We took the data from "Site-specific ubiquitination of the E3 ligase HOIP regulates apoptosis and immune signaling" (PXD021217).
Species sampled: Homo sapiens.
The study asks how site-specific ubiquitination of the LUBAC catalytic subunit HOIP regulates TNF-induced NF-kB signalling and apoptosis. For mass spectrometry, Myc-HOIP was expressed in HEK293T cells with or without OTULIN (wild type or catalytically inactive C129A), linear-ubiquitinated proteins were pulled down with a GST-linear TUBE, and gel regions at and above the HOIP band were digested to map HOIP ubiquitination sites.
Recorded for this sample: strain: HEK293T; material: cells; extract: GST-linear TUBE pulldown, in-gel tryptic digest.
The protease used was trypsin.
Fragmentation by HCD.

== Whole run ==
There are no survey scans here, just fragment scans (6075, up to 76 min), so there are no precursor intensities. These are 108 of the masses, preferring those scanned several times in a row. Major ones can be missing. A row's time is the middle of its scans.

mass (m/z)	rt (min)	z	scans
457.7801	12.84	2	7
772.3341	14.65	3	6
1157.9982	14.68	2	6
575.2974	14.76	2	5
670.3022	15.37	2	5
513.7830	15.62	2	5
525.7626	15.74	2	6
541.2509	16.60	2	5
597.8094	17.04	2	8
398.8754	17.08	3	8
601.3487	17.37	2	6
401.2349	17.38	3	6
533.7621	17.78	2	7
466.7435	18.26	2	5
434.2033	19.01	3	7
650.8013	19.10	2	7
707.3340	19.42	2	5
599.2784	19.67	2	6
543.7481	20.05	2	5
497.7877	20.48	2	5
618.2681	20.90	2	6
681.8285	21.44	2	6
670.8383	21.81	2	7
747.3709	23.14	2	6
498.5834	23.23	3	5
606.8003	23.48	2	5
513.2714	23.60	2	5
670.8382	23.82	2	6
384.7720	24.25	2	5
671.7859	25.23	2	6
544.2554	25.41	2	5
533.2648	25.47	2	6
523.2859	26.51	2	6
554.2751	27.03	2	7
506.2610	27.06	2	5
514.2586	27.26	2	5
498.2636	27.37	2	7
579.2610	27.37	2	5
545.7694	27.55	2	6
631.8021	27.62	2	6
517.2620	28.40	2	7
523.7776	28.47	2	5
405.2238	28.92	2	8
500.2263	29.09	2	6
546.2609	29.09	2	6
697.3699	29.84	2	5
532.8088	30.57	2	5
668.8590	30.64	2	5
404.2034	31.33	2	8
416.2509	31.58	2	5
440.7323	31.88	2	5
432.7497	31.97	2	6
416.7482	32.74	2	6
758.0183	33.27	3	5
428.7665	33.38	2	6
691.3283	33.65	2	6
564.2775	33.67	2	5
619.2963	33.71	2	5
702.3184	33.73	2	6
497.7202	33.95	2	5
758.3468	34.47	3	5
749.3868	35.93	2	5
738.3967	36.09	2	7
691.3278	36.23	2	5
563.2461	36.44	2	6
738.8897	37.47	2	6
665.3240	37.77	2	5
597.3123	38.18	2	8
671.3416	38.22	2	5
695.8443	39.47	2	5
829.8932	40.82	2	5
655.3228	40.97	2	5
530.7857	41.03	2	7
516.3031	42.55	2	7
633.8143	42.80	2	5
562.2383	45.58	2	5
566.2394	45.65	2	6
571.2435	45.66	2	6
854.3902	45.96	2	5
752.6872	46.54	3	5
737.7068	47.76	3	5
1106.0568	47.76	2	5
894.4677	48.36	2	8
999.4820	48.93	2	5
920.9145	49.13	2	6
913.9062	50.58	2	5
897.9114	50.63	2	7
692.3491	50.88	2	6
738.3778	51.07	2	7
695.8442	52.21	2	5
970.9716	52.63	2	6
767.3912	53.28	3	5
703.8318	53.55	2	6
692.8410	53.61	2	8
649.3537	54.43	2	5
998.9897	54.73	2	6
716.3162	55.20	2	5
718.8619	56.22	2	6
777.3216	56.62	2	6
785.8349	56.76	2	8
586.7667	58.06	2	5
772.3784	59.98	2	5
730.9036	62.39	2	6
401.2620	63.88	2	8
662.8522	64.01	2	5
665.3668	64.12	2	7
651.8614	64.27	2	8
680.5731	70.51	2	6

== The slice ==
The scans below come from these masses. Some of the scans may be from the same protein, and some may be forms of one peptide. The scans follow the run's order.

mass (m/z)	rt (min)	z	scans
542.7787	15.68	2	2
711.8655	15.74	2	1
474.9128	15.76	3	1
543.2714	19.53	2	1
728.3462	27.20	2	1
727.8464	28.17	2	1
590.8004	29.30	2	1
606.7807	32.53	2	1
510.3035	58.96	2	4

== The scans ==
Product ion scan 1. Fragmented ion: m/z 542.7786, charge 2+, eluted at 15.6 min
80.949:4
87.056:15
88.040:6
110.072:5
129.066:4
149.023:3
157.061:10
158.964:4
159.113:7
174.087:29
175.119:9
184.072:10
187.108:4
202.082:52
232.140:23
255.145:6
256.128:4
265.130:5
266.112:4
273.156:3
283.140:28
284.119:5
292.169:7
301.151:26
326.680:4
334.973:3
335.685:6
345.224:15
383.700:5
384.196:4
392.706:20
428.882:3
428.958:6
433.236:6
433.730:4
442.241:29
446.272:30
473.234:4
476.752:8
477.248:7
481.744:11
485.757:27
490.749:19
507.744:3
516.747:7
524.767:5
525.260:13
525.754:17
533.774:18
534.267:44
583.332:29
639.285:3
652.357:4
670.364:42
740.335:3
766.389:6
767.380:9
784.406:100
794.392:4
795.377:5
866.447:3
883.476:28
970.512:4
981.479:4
Explained peaks:
175.12: y1
232.14: y2
345.22: y3
446.27: y4
583.33: y5
292.17: y5++
670.36: y6
335.69: y6++
784.41: y7
392.71: y7++
883.48: y8
442.24: y8++
970.51: y9
485.76: y9++
202.08: b2
301.15: b3
639.29: b6
740.34: b7
652.36: y6-H2O
326.68: y6-H2O++
766.39: y7-H2O
767.38: y7-NH3
383.70: y7-H2O++
384.20: y7-NH3++
866.45: y8-NH3
433.24: y8-H2O++
433.73: y8-NH3++
476.75: y9-H2O++
477.25: y9-NH3++
184.07: b2-H2O
283.14: b3-H2O
87.06: a1
174.09: a2
273.16: a3
533.77: precursor-H2O++
534.27: precursor-NH3++
159.11: internal-SV-CO
187.11: internal-SV
110.07: imm H
Call: NSVNSHTIGR
Est. probability: 99%
Source protein: Protein-glutamine gamma-glutamyltransferase E (TGM3, Q08188)

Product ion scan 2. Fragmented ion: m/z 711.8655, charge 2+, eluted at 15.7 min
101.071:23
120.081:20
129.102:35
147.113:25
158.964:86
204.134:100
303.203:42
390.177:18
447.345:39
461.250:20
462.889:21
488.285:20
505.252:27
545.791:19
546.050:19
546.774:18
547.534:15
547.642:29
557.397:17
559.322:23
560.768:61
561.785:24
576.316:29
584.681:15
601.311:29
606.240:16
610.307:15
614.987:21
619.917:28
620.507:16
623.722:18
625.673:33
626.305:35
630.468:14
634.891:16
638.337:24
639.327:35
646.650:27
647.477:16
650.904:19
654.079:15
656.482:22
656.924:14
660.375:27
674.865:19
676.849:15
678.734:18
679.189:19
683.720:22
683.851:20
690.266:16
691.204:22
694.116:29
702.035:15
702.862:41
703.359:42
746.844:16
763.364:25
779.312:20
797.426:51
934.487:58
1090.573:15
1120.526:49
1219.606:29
Explained peaks:
147.11: y1
204.13: y2
303.20: y3
488.29: y5
559.32: y6
660.38: y7
797.43: y8
934.49: y9
1090.57: y11
545.79: y11++
638.34: y13++
390.18: b4
626.31: b6
763.36: b7
1120.53: b11
560.77: b11++
1219.61: b12
610.31: b12++
129.10: y1-H2O
601.31: y12-NH3++
702.86: precursor-H2O++
703.36: precursor-NH3++
101.07: imm Q
120.08: imm F
Call: FGQGVHHTAGQVGK
Est. probability: 99%
Source protein: Suprabasin (SBSN, Q6UWP8)

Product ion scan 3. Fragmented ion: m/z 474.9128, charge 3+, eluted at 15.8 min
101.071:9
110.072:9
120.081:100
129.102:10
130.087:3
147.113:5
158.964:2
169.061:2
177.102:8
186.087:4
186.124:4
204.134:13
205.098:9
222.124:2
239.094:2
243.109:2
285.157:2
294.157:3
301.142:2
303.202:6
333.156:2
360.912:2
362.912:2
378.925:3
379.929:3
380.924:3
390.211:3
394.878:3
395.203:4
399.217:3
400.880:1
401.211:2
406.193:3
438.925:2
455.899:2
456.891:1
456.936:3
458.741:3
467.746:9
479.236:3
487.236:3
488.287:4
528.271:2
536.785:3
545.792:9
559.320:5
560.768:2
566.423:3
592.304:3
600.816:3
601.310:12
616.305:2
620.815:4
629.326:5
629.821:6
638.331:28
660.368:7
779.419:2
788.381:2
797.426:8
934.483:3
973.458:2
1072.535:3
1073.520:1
Same neutral mass as scan 2, in a different charge state and at about the same time. Recurring here: scan 2's y3, y5, y6, y7, y8, y9, y11++ and y13++.
Explained peaks:
147.11: y1
204.13: y2
303.20: y3
488.29: y5
559.32: y6
660.37: y7
797.43: y8
399.22: y8++
934.48: y9
467.75: y9++
545.79: y11++
638.33: y13++
205.10: b2
333.16: b3
560.77: b11++
129.10: y1-H2O
130.09: y1-NH3
186.12: y2-H2O
779.42: y8-H2O
390.21: y8-H2O++
458.74: y9-H2O++
536.79: y11-H2O++
600.82: y12-H2O++
601.31: y12-NH3++
629.33: y13-H2O++
629.82: y13-NH3++
177.10: a2
186.09: internal-GQ
243.11: internal-GQG
285.16: internal-QGV
294.16: internal-GVH
101.07: imm Q
110.07: imm H
120.08: imm F
Call: FGQGVHHTAGQVGK
Est. probability: 99%
Source protein: Suprabasin (SBSN, Q6UWP8)

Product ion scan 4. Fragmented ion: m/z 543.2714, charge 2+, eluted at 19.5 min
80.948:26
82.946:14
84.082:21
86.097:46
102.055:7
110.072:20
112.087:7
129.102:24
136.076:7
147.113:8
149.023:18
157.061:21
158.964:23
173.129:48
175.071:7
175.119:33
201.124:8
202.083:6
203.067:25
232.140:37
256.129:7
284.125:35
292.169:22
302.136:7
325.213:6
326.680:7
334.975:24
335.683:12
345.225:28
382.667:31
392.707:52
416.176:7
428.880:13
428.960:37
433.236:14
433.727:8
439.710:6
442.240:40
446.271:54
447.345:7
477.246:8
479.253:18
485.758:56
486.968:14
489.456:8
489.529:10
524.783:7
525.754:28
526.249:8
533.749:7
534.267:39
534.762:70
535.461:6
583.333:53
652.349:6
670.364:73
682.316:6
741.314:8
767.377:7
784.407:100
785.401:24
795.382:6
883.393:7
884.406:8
Relative to scan 1, this peptide measures about 0.99 Da heavier. The peaks in common include that scan's y5, y5++, y6, y6++, y7, y7++, y8++ and y9++. Shifted by that mass: scan 1's b2 to 203.07, b3 to 302.14, b7 to 741.31.
Explained peaks:
175.12: y1
232.14: y2
345.23: y3
446.27: y4
583.33: y5
292.17: y5++
670.36: y6
335.68: y6++
784.41: y7
392.71: y7++
442.24: y8++
485.76: y9++
203.07: b2
302.14: b3
416.18: b4
741.31: b7
652.35: y6-H2O
326.68: y6-H2O++
767.38: y7-NH3
433.24: y8-H2O++
433.73: y8-NH3++
477.25: y9-NH3++
284.13: b3-H2O
175.07: a2
534.27: precursor-H2O++
534.76: precursor-NH3++
202.08: internal-NS
86.10: imm L/I
110.07: imm H
112.09: imm R-NH3
Call: N[Deamidated]SVNSHTIGR
Est. probability: 99%
Source protein: Protein-glutamine gamma-glutamyltransferase E (TGM3, Q08188)

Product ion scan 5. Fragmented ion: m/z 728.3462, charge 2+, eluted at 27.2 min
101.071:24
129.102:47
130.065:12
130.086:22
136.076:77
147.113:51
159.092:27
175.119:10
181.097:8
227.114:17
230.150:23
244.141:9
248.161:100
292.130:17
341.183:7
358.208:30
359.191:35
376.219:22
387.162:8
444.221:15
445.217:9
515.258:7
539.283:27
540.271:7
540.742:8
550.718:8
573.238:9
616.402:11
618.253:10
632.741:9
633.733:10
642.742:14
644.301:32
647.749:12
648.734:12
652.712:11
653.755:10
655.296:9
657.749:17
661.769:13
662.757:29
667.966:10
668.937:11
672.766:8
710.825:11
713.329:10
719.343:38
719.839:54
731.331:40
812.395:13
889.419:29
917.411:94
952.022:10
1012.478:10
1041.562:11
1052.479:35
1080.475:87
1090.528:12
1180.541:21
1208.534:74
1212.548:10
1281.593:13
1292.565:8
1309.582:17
Explained peaks:
147.11: y1
248.16: y2
376.22: y3
539.28: y4
812.40: y6
1012.48: y8
1212.55: y10
244.14: b2
444.22: b4
515.26: b5
644.30: b6
731.33: b7
917.41: b8
1080.48: b9
540.74: b9++
1208.53: b10
1309.58: b11
655.30: b11++
129.10: y1-H2O
130.09: y1-NH3
230.15: y2-H2O
358.21: y3-H2O
359.19: y3-NH3
227.11: b2-NH3
713.33: b7-H2O
1292.57: b11-NH3
889.42: a8
1052.48: a9
1180.54: a10
1281.59: a11
719.34: precursor-H2O++
719.84: precursor-NH3++
292.13: internal-YQ
101.07: imm Q
136.08: imm Y
159.09: imm W
Call: SRAEAESWYQTK
Est. probability: 99%
Source protein: Keratin, type II cytoskeletal 6B (KRT6B, P04259) (or a close relative), a common contaminant

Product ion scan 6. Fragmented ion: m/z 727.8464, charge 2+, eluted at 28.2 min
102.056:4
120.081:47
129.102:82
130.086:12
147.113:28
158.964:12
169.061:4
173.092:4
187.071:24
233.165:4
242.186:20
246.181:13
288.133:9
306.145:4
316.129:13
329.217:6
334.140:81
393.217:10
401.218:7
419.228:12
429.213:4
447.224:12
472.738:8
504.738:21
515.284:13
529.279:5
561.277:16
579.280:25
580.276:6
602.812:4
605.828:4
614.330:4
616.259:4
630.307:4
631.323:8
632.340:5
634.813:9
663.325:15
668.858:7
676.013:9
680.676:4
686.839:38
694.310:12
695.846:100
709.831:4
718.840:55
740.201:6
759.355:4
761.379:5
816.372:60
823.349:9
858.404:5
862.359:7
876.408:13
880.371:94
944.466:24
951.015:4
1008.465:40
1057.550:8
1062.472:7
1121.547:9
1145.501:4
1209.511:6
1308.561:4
Explained peaks:
147.11: y1
246.18: y2
393.22: y3
579.28: y5
694.31: y6
823.35: y7
880.37: y8
1008.47: y9
504.74: y9++
1121.55: y10
561.28: y10++
634.81: y11++
663.33: y12++
187.07: b2
334.14: b3
447.22: b4
632.34: b6
761.38: b7
876.41: b8
1062.47: b10
1209.51: b11
129.10: y1-H2O
130.09: y1-NH3
329.22: y3-CH4SO
515.28: y5-CH4SO
630.31: y6-CH4SO
759.36: y7-CH4SO
816.37: y8-CH4SO
862.36: y8-H2O
944.47: y9-CH4SO
472.74: y9-CH4SO++
1057.55: y10-CH4SO
529.28: y10-CH4SO++
602.81: y11-CH4SO++
631.32: y12-CH4SO++
169.06: b2-H2O
316.13: b3-H2O
429.21: b4-H2O
614.33: b6-H2O
858.40: b8-H2O
102.06: a1
306.15: a3
419.23: a4
695.85: precursor-CH4SO++
718.84: precursor-H2O++
242.19: internal-LK
120.08: imm F
Call: EGFLKGEDGEM[Oxidation]VK
Est. probability: 99%
Source protein: Caspase-14 (CASP14, P31944), a common contaminant

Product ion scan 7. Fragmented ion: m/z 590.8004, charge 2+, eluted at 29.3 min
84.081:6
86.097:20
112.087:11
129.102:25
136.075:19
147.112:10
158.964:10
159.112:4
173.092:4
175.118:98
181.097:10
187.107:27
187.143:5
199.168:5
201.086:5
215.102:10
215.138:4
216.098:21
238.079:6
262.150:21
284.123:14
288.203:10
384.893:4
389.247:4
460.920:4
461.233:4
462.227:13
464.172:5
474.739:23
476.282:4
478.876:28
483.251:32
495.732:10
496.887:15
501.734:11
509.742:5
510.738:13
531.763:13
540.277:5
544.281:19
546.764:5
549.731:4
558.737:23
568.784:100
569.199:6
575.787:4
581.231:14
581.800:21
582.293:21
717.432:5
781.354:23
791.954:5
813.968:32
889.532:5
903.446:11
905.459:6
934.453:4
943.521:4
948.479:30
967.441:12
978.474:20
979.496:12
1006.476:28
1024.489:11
Explained peaks:
175.12: y1
288.20: y2
389.25: y3
476.28: y4
717.43: y6
483.25: y8++
540.28: y9++
216.10: b2
464.17: b4
1006.48: b9
948.48: y8-NH3
474.74: y8-NH3++
531.76: y9-NH3++
581.80: precursor-H2O++
582.29: precursor-NH3++
86.10: imm L/I
112.09: imm R-NH3
Call: TNPEIQSTLR with a sodium ion in place of a proton (+21.982 Da) (unlocalised)
Est. probability: 90%
Source protein: Caspase-14 (CASP14, P31944), a common contaminant

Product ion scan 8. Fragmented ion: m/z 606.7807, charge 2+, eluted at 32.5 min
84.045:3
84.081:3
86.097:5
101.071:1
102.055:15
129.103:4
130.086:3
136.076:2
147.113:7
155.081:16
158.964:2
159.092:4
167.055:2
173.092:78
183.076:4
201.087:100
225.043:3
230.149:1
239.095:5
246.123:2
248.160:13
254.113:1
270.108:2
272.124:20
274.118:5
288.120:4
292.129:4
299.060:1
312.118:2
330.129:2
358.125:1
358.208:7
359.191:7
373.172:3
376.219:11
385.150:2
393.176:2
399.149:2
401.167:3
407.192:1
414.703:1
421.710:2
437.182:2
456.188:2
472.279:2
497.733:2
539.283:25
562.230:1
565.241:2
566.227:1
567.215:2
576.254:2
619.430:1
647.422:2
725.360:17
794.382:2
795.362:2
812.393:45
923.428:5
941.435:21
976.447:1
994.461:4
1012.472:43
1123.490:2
Against scan 5, this peptide measures about 243.13 Da lighter. The peaks in common include scan 5's y1, y2, y3, y4, y6 and y8. Shifted by that mass: scan 5's b4 to 201.09 (b2 here), b5 to 272.12 (b3 here), b6 to 401.17 (b4 here).
Explained peaks:
147.11: y1
248.16: y2
376.22: y3
539.28: y4
725.36: y5
812.39: y6
941.44: y7
1012.47: y8
201.09: b2
272.12: b3
401.17: b4
129.10: y1-H2O
130.09: y1-NH3
230.15: y2-H2O
358.21: y3-H2O
359.19: y3-NH3
794.38: y6-H2O
795.36: y6-NH3
923.43: y7-H2O
994.46: y8-H2O
497.73: y8-H2O++
183.08: b2-H2O
254.11: b3-H2O
173.09: a2
373.17: a4
246.12: internal-SW-CO
270.11: internal-AES-H2O
274.12: internal-SW
288.12: internal-AES
292.13: internal-YQ
312.12: internal-EAE-H2O
330.13: internal-EAE
393.18: internal-YQT
437.18: internal-SWY
565.24: internal-SWYQ
566.23: internal-ESWY
84.05: imm E-H2O
84.08: imm K-NH3
101.07: imm Q
102.06: imm E
136.08: imm Y
159.09: imm W
Call: AEAESWYQTK
Est. probability: 99%
Source protein: Keratin, type II cytoskeletal 6B (KRT6B, P04259) (or a close relative), a common contaminant

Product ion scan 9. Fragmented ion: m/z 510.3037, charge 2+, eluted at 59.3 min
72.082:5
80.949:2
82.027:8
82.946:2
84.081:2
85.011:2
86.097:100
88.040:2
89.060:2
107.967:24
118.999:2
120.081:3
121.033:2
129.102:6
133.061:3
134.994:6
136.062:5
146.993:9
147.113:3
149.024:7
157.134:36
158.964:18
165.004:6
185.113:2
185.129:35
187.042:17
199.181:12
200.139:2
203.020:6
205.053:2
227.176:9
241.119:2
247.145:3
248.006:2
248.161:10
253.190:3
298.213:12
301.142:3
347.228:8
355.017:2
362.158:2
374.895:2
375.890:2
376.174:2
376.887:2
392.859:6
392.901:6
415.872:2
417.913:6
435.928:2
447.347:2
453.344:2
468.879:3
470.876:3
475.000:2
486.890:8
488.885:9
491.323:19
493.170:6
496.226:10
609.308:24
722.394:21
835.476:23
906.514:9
Explained peaks:
147.11: y1
248.16: y2
347.23: y3
496.23: y4
609.31: y5
722.39: y6
835.48: y7
906.51: y8
185.13: b2
298.21: b3
129.10: y1-H2O
157.13: a2
199.18: internal-LI-CO
227.18: internal-LI
362.16: internal-LC[+45.9877]V
376.17: internal-ILC[+45.9877]
72.08: imm V
84.08: imm K-NH3
86.10: imm L/I
Call: LALILC[+45.9877]VTK
Est. probability: 90%
Source protein: Caspase-14 (CASP14, P31944), a common contaminant

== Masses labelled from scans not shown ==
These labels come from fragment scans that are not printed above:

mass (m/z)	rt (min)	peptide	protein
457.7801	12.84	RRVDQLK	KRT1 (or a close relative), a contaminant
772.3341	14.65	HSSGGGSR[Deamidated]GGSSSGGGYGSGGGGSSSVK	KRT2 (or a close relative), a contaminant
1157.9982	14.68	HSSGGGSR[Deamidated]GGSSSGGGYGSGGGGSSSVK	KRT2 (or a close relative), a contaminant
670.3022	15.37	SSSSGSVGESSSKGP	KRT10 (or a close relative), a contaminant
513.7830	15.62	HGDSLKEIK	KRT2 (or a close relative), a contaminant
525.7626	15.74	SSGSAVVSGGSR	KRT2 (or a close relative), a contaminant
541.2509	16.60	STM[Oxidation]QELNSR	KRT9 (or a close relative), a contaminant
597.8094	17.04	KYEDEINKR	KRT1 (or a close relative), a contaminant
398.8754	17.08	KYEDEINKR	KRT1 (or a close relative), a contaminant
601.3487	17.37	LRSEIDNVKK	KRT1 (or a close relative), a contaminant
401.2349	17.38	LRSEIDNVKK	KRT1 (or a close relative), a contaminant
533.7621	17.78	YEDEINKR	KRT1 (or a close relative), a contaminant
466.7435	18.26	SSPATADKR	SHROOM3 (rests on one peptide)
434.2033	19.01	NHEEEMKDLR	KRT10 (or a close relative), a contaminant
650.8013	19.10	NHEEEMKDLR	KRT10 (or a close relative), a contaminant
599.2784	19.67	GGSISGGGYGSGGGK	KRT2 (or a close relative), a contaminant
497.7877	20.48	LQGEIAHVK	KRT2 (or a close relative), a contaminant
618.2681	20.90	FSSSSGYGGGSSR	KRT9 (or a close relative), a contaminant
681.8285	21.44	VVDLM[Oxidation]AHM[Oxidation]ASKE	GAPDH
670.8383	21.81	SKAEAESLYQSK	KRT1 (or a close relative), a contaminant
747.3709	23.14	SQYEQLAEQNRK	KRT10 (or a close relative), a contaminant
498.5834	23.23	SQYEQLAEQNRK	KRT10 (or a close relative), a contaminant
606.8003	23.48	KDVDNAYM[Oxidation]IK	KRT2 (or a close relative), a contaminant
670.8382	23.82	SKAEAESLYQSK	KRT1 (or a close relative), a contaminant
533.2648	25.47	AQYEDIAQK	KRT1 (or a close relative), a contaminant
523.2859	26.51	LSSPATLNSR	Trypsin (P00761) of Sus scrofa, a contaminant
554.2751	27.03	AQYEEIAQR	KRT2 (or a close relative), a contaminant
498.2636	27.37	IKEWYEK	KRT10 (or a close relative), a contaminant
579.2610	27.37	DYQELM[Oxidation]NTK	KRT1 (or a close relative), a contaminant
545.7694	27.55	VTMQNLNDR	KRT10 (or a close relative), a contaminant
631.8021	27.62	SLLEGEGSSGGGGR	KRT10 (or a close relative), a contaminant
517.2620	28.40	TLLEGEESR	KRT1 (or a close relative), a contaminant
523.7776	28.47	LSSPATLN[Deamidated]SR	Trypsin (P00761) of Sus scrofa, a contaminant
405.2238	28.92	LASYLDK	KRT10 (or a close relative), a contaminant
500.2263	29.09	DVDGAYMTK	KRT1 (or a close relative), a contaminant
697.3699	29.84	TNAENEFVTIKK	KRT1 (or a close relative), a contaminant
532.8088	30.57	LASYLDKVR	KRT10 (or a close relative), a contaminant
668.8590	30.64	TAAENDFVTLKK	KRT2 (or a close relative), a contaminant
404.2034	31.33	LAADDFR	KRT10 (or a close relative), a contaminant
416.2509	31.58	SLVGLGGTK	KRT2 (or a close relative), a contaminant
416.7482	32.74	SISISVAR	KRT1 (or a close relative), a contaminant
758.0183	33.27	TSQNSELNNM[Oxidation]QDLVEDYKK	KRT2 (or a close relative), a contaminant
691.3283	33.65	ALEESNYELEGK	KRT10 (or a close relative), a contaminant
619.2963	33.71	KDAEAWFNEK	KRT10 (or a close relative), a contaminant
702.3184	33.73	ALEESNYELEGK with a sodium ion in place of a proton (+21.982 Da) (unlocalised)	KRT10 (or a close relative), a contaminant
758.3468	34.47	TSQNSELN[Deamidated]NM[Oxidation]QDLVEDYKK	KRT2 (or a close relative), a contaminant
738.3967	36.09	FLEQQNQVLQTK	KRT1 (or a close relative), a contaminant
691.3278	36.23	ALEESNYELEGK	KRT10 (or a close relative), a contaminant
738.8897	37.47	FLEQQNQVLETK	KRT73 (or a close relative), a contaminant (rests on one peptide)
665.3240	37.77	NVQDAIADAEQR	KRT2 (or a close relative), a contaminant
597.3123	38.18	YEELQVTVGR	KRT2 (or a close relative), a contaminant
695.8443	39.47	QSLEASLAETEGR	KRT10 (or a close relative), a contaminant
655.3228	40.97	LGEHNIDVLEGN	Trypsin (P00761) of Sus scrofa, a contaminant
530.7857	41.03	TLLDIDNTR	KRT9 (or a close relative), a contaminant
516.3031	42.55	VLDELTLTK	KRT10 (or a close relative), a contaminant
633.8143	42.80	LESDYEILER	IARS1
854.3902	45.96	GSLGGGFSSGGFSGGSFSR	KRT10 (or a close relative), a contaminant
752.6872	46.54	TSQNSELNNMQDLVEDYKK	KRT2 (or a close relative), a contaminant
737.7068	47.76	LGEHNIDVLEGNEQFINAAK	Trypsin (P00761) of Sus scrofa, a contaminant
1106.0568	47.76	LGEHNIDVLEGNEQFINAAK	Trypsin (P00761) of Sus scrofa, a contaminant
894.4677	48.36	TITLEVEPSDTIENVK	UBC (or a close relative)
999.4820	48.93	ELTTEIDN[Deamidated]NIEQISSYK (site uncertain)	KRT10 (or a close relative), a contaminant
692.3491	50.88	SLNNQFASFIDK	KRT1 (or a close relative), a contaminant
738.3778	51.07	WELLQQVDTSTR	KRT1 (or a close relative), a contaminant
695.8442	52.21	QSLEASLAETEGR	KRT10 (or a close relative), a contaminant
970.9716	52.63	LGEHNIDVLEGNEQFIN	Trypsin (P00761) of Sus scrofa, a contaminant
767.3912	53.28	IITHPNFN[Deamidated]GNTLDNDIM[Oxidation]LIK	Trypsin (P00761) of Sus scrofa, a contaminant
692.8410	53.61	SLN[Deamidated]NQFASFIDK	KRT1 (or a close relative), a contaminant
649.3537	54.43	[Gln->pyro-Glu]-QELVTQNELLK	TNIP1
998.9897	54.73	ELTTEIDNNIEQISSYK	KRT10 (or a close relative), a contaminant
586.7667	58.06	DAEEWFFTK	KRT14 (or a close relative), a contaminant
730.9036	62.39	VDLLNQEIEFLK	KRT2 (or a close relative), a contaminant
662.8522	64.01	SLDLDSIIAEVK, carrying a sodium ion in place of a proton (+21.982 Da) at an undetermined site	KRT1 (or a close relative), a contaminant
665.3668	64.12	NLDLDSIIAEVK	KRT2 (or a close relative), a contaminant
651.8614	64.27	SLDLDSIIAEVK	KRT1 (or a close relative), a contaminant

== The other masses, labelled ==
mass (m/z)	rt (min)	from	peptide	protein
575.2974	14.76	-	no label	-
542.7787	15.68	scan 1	NSVNSHTIGR	TGM3
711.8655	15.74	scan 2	FGQGVHHTAGQVGK	SBSN
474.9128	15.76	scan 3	FGQGVHHTAGQVGK	SBSN
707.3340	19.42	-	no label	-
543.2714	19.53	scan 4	N[Deamidated]SVNSHTIGR	TGM3
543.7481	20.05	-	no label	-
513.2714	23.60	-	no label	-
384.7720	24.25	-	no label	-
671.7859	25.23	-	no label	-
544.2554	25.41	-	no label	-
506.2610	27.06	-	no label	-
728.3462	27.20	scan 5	SRAEAESWYQTK	KRT6B (or a close relative), a contaminant
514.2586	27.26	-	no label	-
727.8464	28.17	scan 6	EGFLKGEDGEM[Oxidation]VK	CASP14, a contaminant
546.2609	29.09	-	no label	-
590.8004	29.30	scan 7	TNPEIQSTLR, carrying a sodium ion in place of a proton (+21.982 Da) at an undetermined site	CASP14, a contaminant
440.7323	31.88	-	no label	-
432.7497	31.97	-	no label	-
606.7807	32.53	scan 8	AEAESWYQTK	KRT6B (or a close relative), a contaminant
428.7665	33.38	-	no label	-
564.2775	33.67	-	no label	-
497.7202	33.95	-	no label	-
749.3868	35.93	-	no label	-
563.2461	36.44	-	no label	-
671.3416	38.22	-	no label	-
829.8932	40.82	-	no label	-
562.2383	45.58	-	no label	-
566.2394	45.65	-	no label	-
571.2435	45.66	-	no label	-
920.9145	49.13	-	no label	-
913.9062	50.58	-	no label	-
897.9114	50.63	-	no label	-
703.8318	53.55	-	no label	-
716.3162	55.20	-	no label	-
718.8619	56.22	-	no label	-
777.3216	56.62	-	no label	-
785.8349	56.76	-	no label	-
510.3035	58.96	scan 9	LALILC[+45.9877]VTK	CASP14, a contaminant
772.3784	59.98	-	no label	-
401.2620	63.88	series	likely an ethoxylated polymer, one of a series with steps of C2H4O	-
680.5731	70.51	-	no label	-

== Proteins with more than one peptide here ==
- Scans 5 and 8: 2 peptides of Keratin, type II cytoskeletal 6B (KRT6B, P04259), a common contaminant. These scans cover residues 348-359 of its 564 residues. Each could also come from a close relative.
- Scans 6, 7 and 9: 3 peptides of Caspase-14 (CASP14, P31944), a common contaminant. These scans cover residues 19-27, 92-104 and 227-236 of its 242 residues.